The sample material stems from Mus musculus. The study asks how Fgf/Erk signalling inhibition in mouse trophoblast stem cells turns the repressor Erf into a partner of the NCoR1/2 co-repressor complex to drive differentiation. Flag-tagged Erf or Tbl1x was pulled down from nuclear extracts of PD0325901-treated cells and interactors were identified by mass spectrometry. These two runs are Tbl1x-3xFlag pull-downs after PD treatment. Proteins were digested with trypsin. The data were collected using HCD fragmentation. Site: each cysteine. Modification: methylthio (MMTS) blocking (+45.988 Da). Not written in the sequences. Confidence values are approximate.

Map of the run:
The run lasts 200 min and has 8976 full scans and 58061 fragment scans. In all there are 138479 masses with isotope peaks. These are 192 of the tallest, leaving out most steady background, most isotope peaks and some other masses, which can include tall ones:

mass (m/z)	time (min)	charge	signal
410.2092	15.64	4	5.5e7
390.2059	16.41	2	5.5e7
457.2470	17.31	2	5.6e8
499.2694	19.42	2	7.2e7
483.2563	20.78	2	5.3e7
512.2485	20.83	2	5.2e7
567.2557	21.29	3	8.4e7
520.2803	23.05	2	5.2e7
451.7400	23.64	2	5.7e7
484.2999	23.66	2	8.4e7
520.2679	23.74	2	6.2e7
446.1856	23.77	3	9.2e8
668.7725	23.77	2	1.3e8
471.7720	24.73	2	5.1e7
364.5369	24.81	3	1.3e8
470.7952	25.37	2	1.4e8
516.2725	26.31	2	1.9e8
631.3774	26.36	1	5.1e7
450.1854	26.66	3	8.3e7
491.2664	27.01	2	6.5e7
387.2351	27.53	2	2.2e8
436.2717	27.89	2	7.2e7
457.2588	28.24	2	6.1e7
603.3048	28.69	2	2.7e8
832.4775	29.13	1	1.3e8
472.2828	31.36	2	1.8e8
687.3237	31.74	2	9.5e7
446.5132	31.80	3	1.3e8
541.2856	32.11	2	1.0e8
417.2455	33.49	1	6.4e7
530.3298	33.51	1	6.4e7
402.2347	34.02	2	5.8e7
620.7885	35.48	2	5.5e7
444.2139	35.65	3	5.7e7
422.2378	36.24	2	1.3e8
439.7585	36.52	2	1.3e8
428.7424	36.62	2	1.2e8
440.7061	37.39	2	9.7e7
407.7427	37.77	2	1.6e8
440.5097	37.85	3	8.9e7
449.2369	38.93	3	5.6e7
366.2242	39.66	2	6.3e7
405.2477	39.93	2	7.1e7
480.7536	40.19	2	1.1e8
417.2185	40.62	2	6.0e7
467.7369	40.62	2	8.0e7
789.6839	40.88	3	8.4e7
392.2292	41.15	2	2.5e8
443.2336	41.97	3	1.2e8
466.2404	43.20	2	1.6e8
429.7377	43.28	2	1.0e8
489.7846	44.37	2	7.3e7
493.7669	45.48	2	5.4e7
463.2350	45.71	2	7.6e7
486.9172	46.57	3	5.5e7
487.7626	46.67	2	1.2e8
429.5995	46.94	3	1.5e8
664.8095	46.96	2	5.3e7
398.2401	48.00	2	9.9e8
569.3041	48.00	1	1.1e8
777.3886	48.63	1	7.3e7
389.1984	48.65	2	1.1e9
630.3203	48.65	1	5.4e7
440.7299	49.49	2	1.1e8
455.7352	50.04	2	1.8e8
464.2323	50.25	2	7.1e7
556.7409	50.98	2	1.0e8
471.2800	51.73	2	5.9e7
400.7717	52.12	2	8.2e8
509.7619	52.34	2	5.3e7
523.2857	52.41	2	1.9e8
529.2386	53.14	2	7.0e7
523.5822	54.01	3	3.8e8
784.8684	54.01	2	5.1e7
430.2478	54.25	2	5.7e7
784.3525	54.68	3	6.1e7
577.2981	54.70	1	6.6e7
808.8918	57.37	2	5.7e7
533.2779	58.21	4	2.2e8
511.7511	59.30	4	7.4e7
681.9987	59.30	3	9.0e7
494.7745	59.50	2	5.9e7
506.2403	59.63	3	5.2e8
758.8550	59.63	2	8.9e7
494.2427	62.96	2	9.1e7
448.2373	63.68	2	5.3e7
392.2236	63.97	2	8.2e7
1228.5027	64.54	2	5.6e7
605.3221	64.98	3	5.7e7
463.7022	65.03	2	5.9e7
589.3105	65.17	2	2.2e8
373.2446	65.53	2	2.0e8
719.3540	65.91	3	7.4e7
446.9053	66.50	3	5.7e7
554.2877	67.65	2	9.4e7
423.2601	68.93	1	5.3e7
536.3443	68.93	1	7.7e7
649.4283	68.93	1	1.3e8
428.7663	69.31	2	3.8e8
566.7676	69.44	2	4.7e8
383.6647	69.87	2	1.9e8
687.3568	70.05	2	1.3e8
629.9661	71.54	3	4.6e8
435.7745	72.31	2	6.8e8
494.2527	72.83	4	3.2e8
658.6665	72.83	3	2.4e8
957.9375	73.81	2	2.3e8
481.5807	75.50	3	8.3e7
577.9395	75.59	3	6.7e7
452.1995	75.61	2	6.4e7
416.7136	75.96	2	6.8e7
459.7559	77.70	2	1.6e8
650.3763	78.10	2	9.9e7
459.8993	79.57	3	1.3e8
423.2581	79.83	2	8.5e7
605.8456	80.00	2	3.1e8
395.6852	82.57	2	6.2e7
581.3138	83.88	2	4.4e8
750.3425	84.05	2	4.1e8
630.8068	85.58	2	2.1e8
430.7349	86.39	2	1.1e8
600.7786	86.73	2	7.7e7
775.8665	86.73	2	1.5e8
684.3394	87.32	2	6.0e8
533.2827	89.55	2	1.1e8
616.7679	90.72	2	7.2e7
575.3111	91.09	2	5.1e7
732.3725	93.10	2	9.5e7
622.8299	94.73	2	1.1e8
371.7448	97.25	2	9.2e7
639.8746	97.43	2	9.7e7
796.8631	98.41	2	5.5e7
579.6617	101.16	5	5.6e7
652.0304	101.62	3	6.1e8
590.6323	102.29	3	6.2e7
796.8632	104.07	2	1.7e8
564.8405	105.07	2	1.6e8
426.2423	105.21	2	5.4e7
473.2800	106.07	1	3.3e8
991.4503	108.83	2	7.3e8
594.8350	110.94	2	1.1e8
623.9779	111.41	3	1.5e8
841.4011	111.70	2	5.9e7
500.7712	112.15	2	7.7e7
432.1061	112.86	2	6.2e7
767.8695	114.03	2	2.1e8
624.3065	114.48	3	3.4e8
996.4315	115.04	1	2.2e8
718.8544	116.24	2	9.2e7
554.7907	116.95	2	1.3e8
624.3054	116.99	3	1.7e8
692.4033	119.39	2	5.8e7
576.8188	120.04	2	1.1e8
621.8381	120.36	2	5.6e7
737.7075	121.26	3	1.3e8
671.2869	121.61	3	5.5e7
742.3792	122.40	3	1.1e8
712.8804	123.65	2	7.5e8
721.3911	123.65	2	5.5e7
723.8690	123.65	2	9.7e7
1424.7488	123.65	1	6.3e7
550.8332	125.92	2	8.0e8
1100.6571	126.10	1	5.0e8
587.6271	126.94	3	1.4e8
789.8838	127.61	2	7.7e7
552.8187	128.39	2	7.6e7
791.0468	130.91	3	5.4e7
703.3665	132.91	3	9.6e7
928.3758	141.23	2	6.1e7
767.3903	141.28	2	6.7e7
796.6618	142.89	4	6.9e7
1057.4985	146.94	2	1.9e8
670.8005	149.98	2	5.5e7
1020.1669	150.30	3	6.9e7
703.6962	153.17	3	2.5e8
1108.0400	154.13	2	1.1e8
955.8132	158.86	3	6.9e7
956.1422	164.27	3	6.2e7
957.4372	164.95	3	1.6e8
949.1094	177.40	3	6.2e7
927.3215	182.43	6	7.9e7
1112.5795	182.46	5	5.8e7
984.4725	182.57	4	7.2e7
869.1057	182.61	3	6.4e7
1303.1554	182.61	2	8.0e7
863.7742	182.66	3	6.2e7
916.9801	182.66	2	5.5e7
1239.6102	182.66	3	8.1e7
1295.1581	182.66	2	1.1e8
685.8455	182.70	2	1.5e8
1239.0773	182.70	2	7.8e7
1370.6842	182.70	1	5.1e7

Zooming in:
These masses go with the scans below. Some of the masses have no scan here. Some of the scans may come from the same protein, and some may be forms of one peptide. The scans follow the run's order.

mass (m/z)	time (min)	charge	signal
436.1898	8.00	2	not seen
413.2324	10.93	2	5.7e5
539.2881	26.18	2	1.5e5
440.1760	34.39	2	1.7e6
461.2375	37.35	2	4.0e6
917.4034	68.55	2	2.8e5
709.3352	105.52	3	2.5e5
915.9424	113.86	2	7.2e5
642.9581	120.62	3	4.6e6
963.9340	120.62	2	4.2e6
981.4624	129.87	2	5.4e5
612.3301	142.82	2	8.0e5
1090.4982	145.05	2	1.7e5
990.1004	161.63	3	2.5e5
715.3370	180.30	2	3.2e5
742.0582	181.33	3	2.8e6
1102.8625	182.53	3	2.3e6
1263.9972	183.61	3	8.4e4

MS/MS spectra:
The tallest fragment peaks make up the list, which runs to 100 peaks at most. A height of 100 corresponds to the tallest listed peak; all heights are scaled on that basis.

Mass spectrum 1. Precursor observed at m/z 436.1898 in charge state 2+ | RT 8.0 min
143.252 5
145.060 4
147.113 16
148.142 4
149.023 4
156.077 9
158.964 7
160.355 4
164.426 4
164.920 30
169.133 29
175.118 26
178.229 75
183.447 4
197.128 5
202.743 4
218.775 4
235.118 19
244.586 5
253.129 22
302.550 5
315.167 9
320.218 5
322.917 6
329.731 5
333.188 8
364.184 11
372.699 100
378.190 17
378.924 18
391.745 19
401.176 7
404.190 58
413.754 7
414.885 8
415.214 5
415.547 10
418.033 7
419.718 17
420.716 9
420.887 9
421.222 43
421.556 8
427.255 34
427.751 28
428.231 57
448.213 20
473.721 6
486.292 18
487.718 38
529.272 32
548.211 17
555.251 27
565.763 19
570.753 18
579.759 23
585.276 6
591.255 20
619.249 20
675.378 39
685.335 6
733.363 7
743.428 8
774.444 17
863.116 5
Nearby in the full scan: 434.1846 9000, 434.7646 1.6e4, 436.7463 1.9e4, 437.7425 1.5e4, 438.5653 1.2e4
Candidate: REDM(ox)APH
P(correct): 0.60
Annotation: y1 (156.077), y2-H2O (235.118), y2 (253.129), b3 (401.176), prec-CH4SO++ (404.190), b4 (548.211), b5-CH4SO (555.251), a5 (591.255), b5 (619.249)

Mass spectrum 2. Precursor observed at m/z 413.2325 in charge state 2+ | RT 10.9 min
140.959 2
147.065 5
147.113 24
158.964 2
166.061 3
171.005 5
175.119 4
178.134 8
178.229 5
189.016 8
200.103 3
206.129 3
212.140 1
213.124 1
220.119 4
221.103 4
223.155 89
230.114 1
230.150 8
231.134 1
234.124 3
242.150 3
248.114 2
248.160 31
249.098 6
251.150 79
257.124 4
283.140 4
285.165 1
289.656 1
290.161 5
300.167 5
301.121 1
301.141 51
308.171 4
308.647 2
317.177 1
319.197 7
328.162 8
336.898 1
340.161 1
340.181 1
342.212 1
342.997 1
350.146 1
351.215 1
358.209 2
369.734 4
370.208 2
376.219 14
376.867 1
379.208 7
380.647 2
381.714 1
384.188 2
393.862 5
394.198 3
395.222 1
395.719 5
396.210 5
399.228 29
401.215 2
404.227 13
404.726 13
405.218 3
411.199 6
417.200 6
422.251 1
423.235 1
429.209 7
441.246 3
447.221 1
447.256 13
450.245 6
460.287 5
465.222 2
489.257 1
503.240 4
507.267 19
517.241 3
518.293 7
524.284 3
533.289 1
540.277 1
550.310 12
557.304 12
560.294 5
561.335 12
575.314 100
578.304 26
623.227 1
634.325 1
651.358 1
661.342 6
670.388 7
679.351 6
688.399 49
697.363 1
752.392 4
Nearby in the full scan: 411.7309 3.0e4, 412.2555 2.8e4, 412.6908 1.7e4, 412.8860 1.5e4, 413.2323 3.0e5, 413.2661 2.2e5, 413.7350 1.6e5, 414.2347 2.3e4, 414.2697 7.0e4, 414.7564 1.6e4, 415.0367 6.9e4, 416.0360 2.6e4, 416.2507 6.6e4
Candidate: HLGAAGATK
P(correct): 0.99
Annotation: y1 (147.113), int(GAA) (200.103), a2 (223.155), int(GAT) (230.114), y2-H2O (230.150), y2-NH3 (231.134), int(LGA) (242.150), y2 (248.160), b2 (251.150), int(GAAG) (257.124), b7++ (289.656), b3-H2O (290.161), b3 (308.171), y3 (319.197), b8++ (340.181), a4 (351.215), y4-H2O (358.209), y4 (376.219), b4 (379.208), prec-H2O++ (404.227), prec-H2O++ M+1 (404.726), a5 (422.251), y5 (447.256), b5 (450.245), b6-H2O (489.257), b6 (507.267), y6 (518.293), a7 (550.310), y7-H2O (557.304), b7-H2O (560.294), y7 (575.314), b7 (578.304), a8 (651.358), b8-H2O (661.342), y8-H2O (670.388), b8 (679.351), y8 (688.399)

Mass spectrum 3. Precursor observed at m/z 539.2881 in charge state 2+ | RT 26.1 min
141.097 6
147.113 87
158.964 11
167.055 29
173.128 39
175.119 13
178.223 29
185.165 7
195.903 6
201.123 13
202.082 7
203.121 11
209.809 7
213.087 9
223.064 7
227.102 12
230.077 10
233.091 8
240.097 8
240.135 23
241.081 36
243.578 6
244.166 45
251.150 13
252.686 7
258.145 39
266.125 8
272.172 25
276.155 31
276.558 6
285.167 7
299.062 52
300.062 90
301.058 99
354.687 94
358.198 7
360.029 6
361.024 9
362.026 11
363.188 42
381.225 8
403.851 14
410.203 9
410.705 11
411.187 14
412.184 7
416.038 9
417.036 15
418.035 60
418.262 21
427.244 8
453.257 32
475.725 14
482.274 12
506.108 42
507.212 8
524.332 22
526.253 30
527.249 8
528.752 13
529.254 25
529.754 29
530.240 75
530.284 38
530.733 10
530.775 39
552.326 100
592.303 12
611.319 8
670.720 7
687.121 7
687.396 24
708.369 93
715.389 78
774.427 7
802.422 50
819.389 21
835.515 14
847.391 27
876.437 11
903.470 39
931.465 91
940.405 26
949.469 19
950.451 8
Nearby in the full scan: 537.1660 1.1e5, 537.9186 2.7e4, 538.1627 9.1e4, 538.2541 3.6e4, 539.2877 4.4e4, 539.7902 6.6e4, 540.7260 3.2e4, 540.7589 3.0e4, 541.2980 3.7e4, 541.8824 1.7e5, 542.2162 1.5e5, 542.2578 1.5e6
Candidate: RGAPAVYSEK
P(correct): 0.99
Annotation: y1 (147.113), int(APA) (240.135), y2-H2O (258.145), y2 (276.155), b3 (285.167), b7++ (358.198), y3 (363.188), b5 (453.257), a6 (524.332), y4 (526.253), prec-H2O++ (530.284), prec-NH3++ (530.775), b6 (552.326), a7 (687.396), b7 (715.389), a8 (774.427), b8 (802.422), a9 (903.470), b9 (931.465)

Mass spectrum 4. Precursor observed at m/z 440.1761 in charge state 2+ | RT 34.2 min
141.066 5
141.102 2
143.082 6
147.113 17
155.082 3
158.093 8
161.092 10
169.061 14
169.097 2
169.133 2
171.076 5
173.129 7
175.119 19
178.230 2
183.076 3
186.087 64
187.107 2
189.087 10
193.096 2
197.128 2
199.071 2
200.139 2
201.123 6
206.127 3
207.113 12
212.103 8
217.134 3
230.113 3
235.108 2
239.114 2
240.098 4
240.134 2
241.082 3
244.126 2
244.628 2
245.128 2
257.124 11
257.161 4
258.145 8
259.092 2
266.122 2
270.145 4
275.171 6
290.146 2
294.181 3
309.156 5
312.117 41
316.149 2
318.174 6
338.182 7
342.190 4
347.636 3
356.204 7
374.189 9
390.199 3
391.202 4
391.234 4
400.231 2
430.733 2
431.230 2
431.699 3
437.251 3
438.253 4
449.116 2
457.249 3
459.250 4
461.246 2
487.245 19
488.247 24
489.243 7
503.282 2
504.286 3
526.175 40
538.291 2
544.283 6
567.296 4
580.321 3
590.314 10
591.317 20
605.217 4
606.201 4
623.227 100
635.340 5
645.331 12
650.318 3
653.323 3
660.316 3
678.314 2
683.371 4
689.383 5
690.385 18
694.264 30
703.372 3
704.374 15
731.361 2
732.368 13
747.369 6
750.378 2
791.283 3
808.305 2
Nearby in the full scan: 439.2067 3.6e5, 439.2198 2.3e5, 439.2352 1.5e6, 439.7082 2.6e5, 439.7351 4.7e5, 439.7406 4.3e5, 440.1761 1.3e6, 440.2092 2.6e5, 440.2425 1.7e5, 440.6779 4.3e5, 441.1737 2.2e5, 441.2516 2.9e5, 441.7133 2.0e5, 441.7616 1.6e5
Candidate: ANAPSCDR
P(correct): 0.99
Annotation: int(AP-CO) (141.102), a2 (158.093), b2-NH3 (169.061), int(AP) (169.097), y1 (175.119), b2 (186.087), b3-H2O (239.114), b3-NH3 (240.098), b3 (257.124), y2 (290.146), y5++ (312.117), y6++ (347.636), int(PSCD) (449.116), y4 (526.175), y5-H2O (605.217), y5-NH3 (606.201), y5 (623.227), y6 (694.264), y7-NH3 (791.283), y7 (808.305)

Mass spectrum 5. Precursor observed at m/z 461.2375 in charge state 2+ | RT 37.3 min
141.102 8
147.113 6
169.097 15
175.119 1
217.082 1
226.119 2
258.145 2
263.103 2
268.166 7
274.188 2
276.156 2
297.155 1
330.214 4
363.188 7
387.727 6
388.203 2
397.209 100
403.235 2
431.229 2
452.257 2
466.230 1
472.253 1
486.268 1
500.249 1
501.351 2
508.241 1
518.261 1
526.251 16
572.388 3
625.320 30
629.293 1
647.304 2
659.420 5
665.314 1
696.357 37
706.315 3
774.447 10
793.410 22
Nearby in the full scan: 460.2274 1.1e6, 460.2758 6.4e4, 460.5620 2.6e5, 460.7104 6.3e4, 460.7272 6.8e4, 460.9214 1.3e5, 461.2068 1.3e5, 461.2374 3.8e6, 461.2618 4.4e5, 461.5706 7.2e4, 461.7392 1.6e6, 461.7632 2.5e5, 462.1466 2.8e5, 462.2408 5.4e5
Compared with scan 3, this peptide measures about 156.10 Da lighter. Shared peaks include that scan's y1, y2, y3 and y4. Shifted by that mass: scan 3's b5 to 297.155 (b4 here).
Candidate: GAPAVYSEK
P(correct): 0.99
Annotation: int(AP-CO) (141.102), y1 (147.113), int(AP) (169.097), int(SE) (217.082), b3 (226.119), y2-H2O (258.145), int(PAV) (268.166), y2 (276.156), b4 (297.155), y3 (363.188), y7-H2O++ (388.203), y7++ (397.209), int(PAVY) (431.229), y4-H2O (508.241), int(PAVYS) (518.261), y4 (526.251), y5 (625.320), int(PAVYSE) (647.304), y6 (696.357), y7 (793.410)

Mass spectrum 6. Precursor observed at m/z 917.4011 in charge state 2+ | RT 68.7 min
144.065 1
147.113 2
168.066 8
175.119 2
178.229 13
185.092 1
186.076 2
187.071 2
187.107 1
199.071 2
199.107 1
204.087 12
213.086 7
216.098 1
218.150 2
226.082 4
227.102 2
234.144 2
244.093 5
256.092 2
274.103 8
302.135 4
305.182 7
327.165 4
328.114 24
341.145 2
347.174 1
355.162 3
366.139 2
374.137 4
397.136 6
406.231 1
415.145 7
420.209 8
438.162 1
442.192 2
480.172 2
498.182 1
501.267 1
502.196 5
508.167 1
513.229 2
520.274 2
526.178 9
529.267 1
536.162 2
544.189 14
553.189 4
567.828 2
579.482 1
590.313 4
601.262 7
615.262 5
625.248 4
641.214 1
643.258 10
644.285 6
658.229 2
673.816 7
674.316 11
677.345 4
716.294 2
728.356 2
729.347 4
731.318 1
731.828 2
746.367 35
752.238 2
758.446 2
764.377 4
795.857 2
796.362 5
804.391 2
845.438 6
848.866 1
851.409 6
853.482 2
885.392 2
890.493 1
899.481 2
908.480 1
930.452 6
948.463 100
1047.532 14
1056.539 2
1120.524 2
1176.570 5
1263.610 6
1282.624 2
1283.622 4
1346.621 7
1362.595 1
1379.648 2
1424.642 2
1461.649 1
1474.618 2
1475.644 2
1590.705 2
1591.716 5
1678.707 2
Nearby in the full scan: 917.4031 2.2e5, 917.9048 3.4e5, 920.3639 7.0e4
Candidate: ENPDDSEVPSSSGIDSAK
P(correct): 0.99
Annotation: y1 (147.113), int(PS) (185.092), int(PD) (213.086), a2 (216.098), y2 (218.150), b2-H2O (226.082), b2 (244.093), y3 (305.182), int(PDD) (328.114), b3 (341.145), int(PDDS) (415.145), y4 (420.209), b4-H2O (438.162), int(PDDSE) (544.189), b5-H2O (553.189), y6 (590.313), int(PDDSEV) (643.258), b6 (658.229), y7 (677.345), y8-H2O (746.367), y8 (764.377), y16++ (795.857), y9 (851.409), y10-H2O (930.452), y10 (948.463), y11 (1047.532), y12 (1176.570), y13 (1263.610), y15-H2O (1475.644), y16 (1590.705)
Likely also present: ADSVDPEM(ox)QVPENTASK (2+), giving b2 (187.071), y2 (234.144), b3 (274.103), y4 (406.231), y5 (520.274), y8 (845.438), y10 (1120.524), y12 (1346.621), y13 (1461.649)

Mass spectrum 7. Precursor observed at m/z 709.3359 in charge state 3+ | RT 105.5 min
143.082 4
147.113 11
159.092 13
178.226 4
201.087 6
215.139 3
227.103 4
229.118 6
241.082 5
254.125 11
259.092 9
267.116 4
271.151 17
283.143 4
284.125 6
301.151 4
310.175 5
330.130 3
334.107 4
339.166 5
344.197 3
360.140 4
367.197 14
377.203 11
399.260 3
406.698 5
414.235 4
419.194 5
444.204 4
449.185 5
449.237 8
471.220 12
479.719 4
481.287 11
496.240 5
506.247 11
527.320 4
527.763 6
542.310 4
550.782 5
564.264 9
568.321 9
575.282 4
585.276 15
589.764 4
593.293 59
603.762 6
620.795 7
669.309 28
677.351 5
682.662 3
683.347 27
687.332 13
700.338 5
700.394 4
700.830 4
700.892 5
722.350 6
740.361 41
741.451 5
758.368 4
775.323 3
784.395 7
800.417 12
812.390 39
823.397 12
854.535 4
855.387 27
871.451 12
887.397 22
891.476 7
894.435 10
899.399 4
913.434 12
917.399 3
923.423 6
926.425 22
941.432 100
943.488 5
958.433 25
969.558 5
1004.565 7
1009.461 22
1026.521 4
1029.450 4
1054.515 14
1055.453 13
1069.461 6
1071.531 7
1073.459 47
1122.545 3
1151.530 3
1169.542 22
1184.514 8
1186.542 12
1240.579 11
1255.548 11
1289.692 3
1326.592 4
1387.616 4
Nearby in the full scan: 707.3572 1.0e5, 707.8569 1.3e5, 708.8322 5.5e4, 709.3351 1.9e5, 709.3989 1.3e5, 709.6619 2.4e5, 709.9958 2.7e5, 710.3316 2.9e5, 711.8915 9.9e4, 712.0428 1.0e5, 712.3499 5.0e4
Candidate: AKTEEQIAAEEAWYETEK
P(correct): 0.99
Annotation: y1 (147.113), W immonium (159.092), int(AEE) (330.130), int(TEE) (360.140), y3 (377.203), y6-H2O++ (419.194), y4 (506.247), y5 (669.309), b6 (687.332), b7 (800.417), y6 (855.387), b8 (871.451), y7 (926.425), b10-NH3 (1054.515), b10 (1071.531), y9 (1184.514), y10 (1255.548), y11 (1326.592)

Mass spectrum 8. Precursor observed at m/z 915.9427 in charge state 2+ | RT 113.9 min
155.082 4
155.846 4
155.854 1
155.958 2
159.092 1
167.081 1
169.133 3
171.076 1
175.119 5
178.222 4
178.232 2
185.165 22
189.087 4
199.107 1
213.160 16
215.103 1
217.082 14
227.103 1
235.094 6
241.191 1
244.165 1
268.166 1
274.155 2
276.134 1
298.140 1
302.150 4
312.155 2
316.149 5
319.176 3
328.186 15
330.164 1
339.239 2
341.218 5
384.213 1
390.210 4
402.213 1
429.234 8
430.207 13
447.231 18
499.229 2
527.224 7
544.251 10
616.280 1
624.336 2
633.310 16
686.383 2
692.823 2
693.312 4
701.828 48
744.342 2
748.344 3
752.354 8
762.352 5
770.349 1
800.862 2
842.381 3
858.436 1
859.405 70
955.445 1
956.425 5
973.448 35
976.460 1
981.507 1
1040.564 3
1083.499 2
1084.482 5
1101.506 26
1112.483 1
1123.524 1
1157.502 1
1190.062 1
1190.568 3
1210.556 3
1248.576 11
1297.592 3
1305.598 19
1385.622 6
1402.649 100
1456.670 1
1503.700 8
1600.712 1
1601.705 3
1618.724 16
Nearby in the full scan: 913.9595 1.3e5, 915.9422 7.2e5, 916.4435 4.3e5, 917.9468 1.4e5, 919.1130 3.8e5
Candidate: IVDTPGFQNPEWGGSAR
P(correct): 0.99
Annotation: int(PG) (155.082), W immonium (159.092), y1 (175.119), a2 (185.165), int(DT-CO) (189.087), int(TP) (199.107), b2 (213.160), int(VD) (215.103), int(DT) (217.082), int(PE) (227.103), int(FQ) (276.134), int(VDT-H2O) (298.140), int(PGF) (302.150), int(VDT) (316.149), b3 (328.186), y4 (390.210), b4 (429.234), y8++ (430.207), y5 (447.231), int(NPEW) (527.224), int(PGFQN) (544.251), y6-NH3 (616.280), y6 (633.310), y13-H2O++ (692.823), y13-NH3++ (693.312), y13++ (701.828), y7-H2O (744.342), y14++ (752.354), y7 (762.352), y15-H2O++ (800.862), y8-NH3 (842.381), b8 (858.436), y8 (859.405), b9-NH3 (955.445), y9-NH3 (956.425), y9 (973.448), y10-H2O (1083.499), y10-NH3 (1084.482), y10 (1101.506), y11 (1248.576), y12 (1305.598), y13-NH3 (1385.622), y13 (1402.649), y14 (1503.700), y15-H2O (1600.712), y15-NH3 (1601.705), y15 (1618.724)

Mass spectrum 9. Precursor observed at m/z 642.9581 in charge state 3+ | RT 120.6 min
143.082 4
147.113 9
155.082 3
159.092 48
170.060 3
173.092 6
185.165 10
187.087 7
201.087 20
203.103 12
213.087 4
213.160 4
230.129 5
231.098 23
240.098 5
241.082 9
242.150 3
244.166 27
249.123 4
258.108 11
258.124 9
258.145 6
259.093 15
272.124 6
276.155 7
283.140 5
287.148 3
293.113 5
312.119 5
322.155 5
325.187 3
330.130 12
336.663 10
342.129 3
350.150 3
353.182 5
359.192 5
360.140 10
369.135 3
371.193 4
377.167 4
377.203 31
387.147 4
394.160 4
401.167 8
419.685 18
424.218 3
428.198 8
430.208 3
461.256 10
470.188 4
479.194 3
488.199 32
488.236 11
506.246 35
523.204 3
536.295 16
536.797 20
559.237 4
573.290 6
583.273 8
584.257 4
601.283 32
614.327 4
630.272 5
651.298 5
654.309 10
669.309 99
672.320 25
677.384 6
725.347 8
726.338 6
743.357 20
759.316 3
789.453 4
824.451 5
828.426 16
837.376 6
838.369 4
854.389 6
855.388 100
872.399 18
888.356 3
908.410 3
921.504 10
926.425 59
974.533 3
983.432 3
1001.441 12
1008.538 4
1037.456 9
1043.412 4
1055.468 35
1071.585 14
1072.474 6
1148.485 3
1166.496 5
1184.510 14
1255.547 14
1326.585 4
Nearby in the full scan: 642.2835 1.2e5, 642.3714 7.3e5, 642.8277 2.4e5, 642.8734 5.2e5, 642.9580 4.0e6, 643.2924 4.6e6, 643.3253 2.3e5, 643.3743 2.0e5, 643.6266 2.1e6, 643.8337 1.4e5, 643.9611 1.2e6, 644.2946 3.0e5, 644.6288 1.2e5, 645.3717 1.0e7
Compared with scan 7, this peptide measures about 199.13 Da lighter. The peaks in common include that scan's y3, y4, y5, y6, y7, y9, y10 and y11. Moved by the same mass: scan 7's b6 to 488.199 (b4 here), b7 to 601.283 (b5 here), b8 to 672.320 (b6 here), b10 to 872.399 (b8 here).
Candidate: TEEQIAAEEAWYETEK
P(correct): 0.99
Annotation: int(AA) (143.082), y1 (147.113), W immonium (159.092), int(AE-CO) (173.092), int(AE) (201.087), a2 (203.103), b2-H2O (213.087), int(AW-CO) (230.129), b2 (231.098), int(EQ-H2O) (240.098), int(EE-H2O) (241.082), int(QI) (242.150), int(EQ) (258.108), int(AW) (258.124), y2-H2O (258.145), int(EE) (259.093), int(AAE) (272.124), y2 (276.155), int(YE) (293.113), int(AEE-H2O) (312.119), int(WY-CO) (322.155), int(AEE) (330.130), b3-H2O (342.129), int(WY) (350.150), int(EQI-H2O) (353.182), y3-H2O (359.192), b3 (360.140), int(EQI) (371.193), y3 (377.203), int(YET) (394.160), int(AAEE) (401.167), y6-NH3++ (419.685), y6++ (428.198), b4-H2O (470.188), int(WYE) (479.194), b4 (488.199), y4-H2O (488.236), y4 (506.246), int(YETE) (523.204), a5 (573.290), b5-H2O (583.273), b5-NH3 (584.257), b5 (601.283), y5-H2O (651.298), b6-H2O (654.309), y5 (669.309), b6 (672.320), b7-H2O (725.347), b7 (743.357), y6-H2O (837.376), y6-NH3 (838.369), b8-H2O (854.389), y6 (855.388), b8 (872.399), y7-H2O (908.410), y7 (926.425), b9-H2O (983.432), b9 (1001.441), y8-H2O (1037.456), y8 (1055.468), b10 (1072.474), y9-H2O (1166.496), y9 (1184.510), y10 (1255.547), y11 (1326.585)

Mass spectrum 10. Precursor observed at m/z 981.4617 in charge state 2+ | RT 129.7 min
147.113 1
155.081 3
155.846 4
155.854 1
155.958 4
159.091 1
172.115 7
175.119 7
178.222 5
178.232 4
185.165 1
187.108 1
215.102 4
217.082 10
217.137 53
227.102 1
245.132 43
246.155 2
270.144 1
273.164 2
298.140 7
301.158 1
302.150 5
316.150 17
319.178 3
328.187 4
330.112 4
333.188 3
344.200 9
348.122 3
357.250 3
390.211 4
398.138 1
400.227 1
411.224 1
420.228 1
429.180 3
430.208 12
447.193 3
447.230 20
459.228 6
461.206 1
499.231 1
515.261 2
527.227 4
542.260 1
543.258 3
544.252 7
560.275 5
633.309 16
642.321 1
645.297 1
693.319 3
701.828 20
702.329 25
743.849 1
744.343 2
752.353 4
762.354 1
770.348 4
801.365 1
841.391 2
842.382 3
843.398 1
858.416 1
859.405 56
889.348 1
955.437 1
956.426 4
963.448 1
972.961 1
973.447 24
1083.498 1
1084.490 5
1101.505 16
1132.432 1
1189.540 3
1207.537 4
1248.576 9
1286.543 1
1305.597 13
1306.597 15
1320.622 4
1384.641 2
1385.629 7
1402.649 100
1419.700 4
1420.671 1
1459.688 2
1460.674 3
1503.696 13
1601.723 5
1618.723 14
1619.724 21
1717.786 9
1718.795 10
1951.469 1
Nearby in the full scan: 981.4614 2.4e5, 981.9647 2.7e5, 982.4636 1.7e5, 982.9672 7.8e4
Relative to scan 8, the neutral mass is about 131.04 Da heavier. Recurring here: that scan's y10, y11, y12, y13, y13++, y14, y14++ and y15. Shifted by that mass: scan 8's b2 to 344.200 (b3 here), b3 to 459.228 (b4 here), b4 to 560.275 (b5 here).
Candidate: MIVDTPGFQNPEWGGSAR
P(correct): 0.99
Annotation: int(PG) (155.081), W immonium (159.091), y1 (175.119), int(VD-CO) (187.108), int(VD) (215.102), int(DT) (217.082), a2 (217.137), int(PE) (227.102), b2 (245.132), y2 (246.155), int(VDT-H2O) (298.140), int(PGF) (302.150), int(VDT) (316.150), int(IVD) (328.187), y3 (333.188), b3 (344.200), y4 (390.211), y5-NH3 (430.208), y5 (447.230), b4 (459.228), int(NPEW) (527.227), b5-H2O (542.260), int(PGFQN) (544.252), b5 (560.275), y6 (633.309), y13-NH3++ (693.319), y13++ (701.828), y13++ M+1 (702.329), y7-H2O (744.343), y14++ (752.353), y7 (762.354), y8-H2O (841.391), y8-NH3 (842.382), y8 (859.405), y9-H2O (955.437), y9-NH3 (956.426), y9 (973.447), y10-H2O (1083.498), y10-NH3 (1084.490), y10 (1101.505), y11 (1248.576), y12 (1305.597), y12 M+1 (1306.597), y13-H2O (1384.641), y13-NH3 (1385.629), y13 (1402.649), y14 (1503.696), y15 (1618.723), y15 M+1 (1619.724), y16 (1717.786), y16 M+1 (1718.795)

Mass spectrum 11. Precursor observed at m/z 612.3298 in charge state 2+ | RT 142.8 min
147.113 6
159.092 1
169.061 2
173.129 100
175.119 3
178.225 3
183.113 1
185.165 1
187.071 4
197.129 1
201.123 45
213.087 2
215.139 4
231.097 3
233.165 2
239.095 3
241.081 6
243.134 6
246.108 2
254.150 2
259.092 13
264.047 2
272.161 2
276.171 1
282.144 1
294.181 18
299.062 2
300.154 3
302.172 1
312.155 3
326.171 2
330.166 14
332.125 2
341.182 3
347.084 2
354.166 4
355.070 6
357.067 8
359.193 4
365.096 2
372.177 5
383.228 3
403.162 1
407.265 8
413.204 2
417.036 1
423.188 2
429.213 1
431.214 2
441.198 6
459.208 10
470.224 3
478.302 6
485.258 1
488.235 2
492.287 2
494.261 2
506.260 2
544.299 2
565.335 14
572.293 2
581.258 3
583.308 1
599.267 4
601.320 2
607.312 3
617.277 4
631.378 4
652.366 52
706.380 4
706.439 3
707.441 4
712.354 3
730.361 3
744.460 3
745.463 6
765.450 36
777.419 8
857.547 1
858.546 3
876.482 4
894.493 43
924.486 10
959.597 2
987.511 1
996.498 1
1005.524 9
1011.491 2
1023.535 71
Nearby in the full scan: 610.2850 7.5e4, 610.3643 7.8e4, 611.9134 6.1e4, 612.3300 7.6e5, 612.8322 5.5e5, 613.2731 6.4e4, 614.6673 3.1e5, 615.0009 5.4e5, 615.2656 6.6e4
Candidate: SLEELSSAIFK
P(correct): 0.99
Annotation: y1 (147.113), a2 (173.129), b2-H2O (183.113), b2 (201.123), int(LE-CO) (215.139), int(EE-CO) (231.097), int(EE-H2O) (241.081), int(LE) (243.134), int(SSA) (246.108), int(SAI-H2O) (254.150), int(EE) (259.092), int(SAI) (272.161), y2-H2O (276.171), y2 (294.181), a3 (302.172), b3-H2O (312.155), b3 (330.166), int(LEE-H2O) (354.166), int(LSSA) (359.193), int(LEE) (372.177), y7++ (383.228), y3 (407.265), a4 (431.214), b4-H2O (441.198), b4 (459.208), y4 (478.302), int(LEEL) (485.258), a5 (544.299), y5 (565.335), b5 (572.293), y6 (652.366), y7 (765.450), y8-H2O (876.482), y8 (894.493), y9-H2O (1005.524), y9 (1023.535)

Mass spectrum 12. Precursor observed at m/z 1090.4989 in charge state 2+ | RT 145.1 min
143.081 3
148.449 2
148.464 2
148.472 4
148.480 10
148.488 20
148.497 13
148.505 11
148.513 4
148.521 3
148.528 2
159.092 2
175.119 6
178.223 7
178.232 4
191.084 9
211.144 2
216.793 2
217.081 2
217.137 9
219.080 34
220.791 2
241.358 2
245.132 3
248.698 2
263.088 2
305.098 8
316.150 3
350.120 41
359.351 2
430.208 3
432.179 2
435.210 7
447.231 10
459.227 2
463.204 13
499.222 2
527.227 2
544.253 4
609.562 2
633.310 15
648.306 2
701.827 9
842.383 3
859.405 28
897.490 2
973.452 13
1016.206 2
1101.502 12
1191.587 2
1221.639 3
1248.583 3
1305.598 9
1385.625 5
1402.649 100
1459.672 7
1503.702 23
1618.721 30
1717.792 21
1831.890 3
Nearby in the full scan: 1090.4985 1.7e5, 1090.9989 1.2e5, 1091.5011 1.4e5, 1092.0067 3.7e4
Against scan 10, this peptide measures about 218.07 Da heavier. Shared peaks include scan 10's y10, y11, y12, y13, y13++, y14, y15 and y16. Shifted by that mass: that scan's b2 to 463.204 (b4 here).
Candidate: SMMIVDTPGFQNPEWGGSAR
P(correct): 0.99
Annotation: W immonium (159.092), y1 (175.119), a2 (191.084), int(DT) (217.081), int(MI-CO) (217.137), b2 (219.080), int(MI) (245.132), int(MM) (263.088), int(VDT) (316.150), b3 (350.120), y5-NH3 (430.208), a4 (435.210), y5 (447.231), int(MIVD) (459.227), b4 (463.204), int(NPEW) (527.227), int(PGFQN) (544.253), y6 (633.310), y13++ (701.827), y8-NH3 (842.383), y8 (859.405), y9 (973.452), y10 (1101.502), y11 (1248.583), y12 (1305.598), y13-NH3 (1385.625), y13 (1402.649), y14 (1503.702), y15 (1618.721), y16 (1717.792)

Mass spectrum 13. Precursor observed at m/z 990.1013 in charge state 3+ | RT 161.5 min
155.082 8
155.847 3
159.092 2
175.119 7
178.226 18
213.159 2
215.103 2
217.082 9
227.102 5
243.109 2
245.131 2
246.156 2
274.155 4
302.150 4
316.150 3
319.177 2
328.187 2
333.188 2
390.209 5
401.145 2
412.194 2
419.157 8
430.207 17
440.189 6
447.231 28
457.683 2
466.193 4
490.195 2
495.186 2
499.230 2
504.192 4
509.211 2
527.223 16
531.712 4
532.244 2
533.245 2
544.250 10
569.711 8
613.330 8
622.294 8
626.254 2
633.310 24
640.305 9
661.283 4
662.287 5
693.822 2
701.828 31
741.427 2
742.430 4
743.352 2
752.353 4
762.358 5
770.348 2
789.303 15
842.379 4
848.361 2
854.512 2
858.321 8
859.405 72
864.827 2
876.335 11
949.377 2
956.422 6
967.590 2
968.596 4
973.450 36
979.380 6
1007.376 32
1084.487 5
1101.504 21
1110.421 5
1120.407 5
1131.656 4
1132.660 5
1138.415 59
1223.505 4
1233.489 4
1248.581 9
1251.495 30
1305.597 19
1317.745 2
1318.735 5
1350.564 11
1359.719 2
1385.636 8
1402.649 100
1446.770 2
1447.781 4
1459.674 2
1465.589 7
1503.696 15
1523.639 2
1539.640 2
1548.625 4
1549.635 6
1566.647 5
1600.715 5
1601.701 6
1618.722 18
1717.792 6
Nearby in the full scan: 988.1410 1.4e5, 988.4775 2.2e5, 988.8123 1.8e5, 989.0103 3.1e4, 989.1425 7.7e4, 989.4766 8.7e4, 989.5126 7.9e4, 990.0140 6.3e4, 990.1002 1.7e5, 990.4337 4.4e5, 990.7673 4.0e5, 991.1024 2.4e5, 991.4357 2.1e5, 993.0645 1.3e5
Compared with scan 12, this peptide measures about 788.30 Da heavier. Recurring here: that scan's y10, y11, y12, y13, y13++, y14, y15 and y16. Shifted by that mass: scan 12's b2 to 1007.376 (b9 here), b3 to 1138.415 (b10 here), b4 to 1251.495 (b11 here).
Candidate: SSQHSLCSMMIVDTPGFQNPEWGGSAR
P(correct): 0.99
Annotation: int(PG) (155.082), W immonium (159.092), y1 (175.119), int(IV) (213.159), int(VD) (215.103), int(DT) (217.082), int(PE) (227.102), int(QN) (243.109), int(MI) (245.131), y2 (246.156), int(PGF) (302.150), int(VDT) (316.150), int(IVD) (328.187), y3 (333.188), y4 (390.209), a4 (412.194), y8++ (430.207), b4 (440.189), y5 (447.231), b9-H2O++ (495.186), a5 (499.230), b9++ (504.192), b5-H2O (509.211), b5 (527.223), int(PGFQN) (544.250), b10++ (569.711), b6-H2O (622.294), b11++ (626.254), y6 (633.310), b6 (640.305), y13++ (701.828), y14-H2O++ (743.352), y14++ (752.353), y7 (762.358), b7 (789.303), y8-NH3 (842.379), b8-H2O (858.321), y8 (859.405), b8 (876.335), y9-NH3 (956.422), y9 (973.450), a9 (979.380), b9 (1007.376), y10-NH3 (1084.487), y10 (1101.504), a10 (1110.421), b10-H2O (1120.407), b10 (1138.415), a11 (1223.505), b11-H2O (1233.489), y11 (1248.581), b11 (1251.495), y12 (1305.597), b12 (1350.564), y13 (1402.649), b13 (1465.589), y14 (1503.696), b14-H2O (1548.625), b14-H2O M+1 (1549.635), b14 (1566.647), y15-H2O (1600.715), y15-NH3 (1601.701), y15 (1618.722), y16 (1717.792)

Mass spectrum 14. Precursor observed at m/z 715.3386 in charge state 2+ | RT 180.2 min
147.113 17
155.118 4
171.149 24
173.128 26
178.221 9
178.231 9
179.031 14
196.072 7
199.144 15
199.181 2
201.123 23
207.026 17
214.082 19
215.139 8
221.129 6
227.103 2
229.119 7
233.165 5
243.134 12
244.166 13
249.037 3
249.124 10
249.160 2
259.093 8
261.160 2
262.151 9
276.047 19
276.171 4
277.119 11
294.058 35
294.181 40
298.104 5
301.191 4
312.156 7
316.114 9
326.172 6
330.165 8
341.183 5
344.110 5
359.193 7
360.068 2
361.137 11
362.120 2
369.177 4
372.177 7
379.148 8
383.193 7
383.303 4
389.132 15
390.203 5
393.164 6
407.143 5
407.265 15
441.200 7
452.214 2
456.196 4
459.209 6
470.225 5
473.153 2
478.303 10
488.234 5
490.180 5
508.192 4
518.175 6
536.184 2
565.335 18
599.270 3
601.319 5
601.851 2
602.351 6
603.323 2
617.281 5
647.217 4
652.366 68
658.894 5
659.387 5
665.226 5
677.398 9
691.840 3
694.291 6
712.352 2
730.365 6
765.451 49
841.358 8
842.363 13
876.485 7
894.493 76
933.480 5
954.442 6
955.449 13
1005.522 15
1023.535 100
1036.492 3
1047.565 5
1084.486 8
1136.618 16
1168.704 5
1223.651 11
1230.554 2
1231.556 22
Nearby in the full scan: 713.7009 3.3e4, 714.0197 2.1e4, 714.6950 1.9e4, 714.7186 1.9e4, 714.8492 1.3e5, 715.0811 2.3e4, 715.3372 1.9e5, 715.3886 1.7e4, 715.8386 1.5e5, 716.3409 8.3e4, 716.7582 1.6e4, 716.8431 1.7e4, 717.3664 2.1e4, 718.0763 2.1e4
Against scan 11, the neutral mass is about 206.02 Da heavier. Recurring here: scan 11's y2, y3, y4, y5, y6, y7, y8 and y9. Moved by the same mass: scan 11's b2 to 407.143 (b4 here), b3 to 536.184 (b5 here), b4 to 665.226 (b6 here).
Candidate: GCSLEELSSAIFK
P(correct): 0.99
Annotation: y1 (147.113), int(SL-CO) (173.128), a2 (179.031), int(SL) (201.123), b2 (207.026), int(LE-CO) (215.139), int(IF-CO) (233.165), int(LE) (243.134), int(EE) (259.093), int(IF) (261.160), b3-H2O (276.047), y2-H2O (276.171), b3 (294.058), y2 (294.181), int(SLE-H2O) (312.156), int(SLE) (330.165), int(LSSA) (359.193), int(LEE) (372.177), a4 (379.148), b4-H2O (389.132), b4 (407.143), y3 (407.265), int(SLEE) (459.209), y4 (478.303), a5 (508.192), b5-H2O (518.175), b5 (536.184), y5 (565.335), y11-H2O++ (603.323), b6-H2O (647.217), y6 (652.366), b6 (665.226), y7 (765.451), y8-H2O (876.485), y8 (894.493), y9-H2O (1005.522), y9 (1023.535), y10 (1136.618), y11 (1223.651)

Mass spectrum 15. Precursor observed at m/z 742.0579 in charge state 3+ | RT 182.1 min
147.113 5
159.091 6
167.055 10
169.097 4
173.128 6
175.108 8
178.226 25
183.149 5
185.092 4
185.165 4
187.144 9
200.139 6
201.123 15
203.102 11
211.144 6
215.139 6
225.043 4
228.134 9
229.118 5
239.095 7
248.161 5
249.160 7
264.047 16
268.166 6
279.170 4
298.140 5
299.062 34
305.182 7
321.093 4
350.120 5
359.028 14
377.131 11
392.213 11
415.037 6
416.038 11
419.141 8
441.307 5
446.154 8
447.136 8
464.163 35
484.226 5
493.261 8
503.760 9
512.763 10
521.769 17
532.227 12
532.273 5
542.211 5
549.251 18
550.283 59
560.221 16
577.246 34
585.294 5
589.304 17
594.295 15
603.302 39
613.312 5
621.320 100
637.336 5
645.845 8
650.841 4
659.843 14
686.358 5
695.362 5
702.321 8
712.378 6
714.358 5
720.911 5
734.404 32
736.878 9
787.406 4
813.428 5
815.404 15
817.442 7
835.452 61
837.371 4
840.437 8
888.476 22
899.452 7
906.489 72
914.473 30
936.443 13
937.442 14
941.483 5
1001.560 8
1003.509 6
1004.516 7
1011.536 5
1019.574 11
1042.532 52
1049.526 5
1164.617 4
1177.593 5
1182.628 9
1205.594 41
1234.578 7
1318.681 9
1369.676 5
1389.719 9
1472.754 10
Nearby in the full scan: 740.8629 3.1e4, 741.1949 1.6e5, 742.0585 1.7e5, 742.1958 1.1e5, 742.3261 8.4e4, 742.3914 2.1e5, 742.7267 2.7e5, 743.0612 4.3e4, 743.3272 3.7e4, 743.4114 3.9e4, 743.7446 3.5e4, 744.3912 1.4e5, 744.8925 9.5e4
Candidate: TTSFQHLVQYLATIAGTSGTK
P(correct): 0.99
Annotation: y1 (147.113), a2 (175.108), b2-H2O (185.092), int(TI-CO) (187.144), int(VQ-CO) (200.139), b2 (203.102), int(TI) (215.139), int(VQ) (228.134), y2 (248.161), y3 (305.182), y4 (392.213), y5 (493.261), b9-H2O++ (512.763), b9++ (521.769), y6-H2O (532.273), y6 (550.283), b10-H2O++ (594.295), b10++ (603.302), y7 (621.320), b11-H2O++ (650.841), b11++ (659.843), b12-H2O++ (686.358), b12++ (695.362), b6 (702.321), y8 (734.404), b13-H2O++ (736.878), a7 (787.406), b7 (815.404), y9-H2O (817.442), y9 (835.452), y10-H2O (888.476), y10 (906.489), b8 (914.473), y11-H2O (1001.560), y19++ (1011.536), y11 (1019.574), b9 (1042.532), y12-H2O (1164.617), a10 (1177.593), y12 (1182.628), b10 (1205.594), b11 (1318.681), b12 (1389.719), b13-H2O (1472.754)

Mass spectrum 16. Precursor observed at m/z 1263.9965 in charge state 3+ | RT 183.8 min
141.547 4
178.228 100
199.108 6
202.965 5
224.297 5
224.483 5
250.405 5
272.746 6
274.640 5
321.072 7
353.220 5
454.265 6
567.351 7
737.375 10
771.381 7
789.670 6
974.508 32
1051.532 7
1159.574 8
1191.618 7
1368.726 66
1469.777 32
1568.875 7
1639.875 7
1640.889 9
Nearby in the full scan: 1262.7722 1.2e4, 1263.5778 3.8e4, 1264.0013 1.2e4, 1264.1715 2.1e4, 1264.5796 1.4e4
Candidate: no peptide assigned

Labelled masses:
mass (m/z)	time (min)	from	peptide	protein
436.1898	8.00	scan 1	REDM(ox)APH (uncertain)	Myo18a, if the peptide is right
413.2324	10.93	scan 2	HLGAAGATK	Myo18a
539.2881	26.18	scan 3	RGAPAVYSEK	Myo18a
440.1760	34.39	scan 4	ANAPSCDR	Myo18a
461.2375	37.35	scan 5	GAPAVYSEK	Myo18a
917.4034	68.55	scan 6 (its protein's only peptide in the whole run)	ENPDDSEVPSSSGIDSAK	Gtf3c3 (rests on one peptide)
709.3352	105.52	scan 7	AKTEEQIAAEEAWYETEK	Myo18a
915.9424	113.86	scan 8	IVDTPGFQNPEWGGSAR	Myo18a
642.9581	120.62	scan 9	TEEQIAAEEAWYETEK	Myo18a
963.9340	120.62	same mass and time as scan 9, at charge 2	TEEQIAAEEAWYETEK	Myo18a
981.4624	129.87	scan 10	MIVDTPGFQNPEWGGSAR	Myo18a
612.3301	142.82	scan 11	SLEELSSAIFK	Myo18a
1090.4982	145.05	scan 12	SMMIVDTPGFQNPEWGGSAR	Myo18a
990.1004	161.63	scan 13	SSQHSLCSMMIVDTPGFQNPEWGGSAR	Myo18a
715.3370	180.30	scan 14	GCSLEELSSAIFK	Myo18a
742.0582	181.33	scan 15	TTSFQHLVQYLATIAGTSGTK	Myo18a
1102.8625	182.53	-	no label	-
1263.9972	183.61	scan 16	no label	-

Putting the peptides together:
- Scans 2, 3, 4, 5, 7, 8, 9, 10, 11, 12, 13, 14 and 15: 13 peptides of Unconventional myosin-XVIIIa (Myo18a, Q9JMH9). These scans cover residues 334-351, 399-406, 448-457, 505-525, 671-679, 703-715 and 775-801 of its 2050 residues. Scan 1 may belong here too.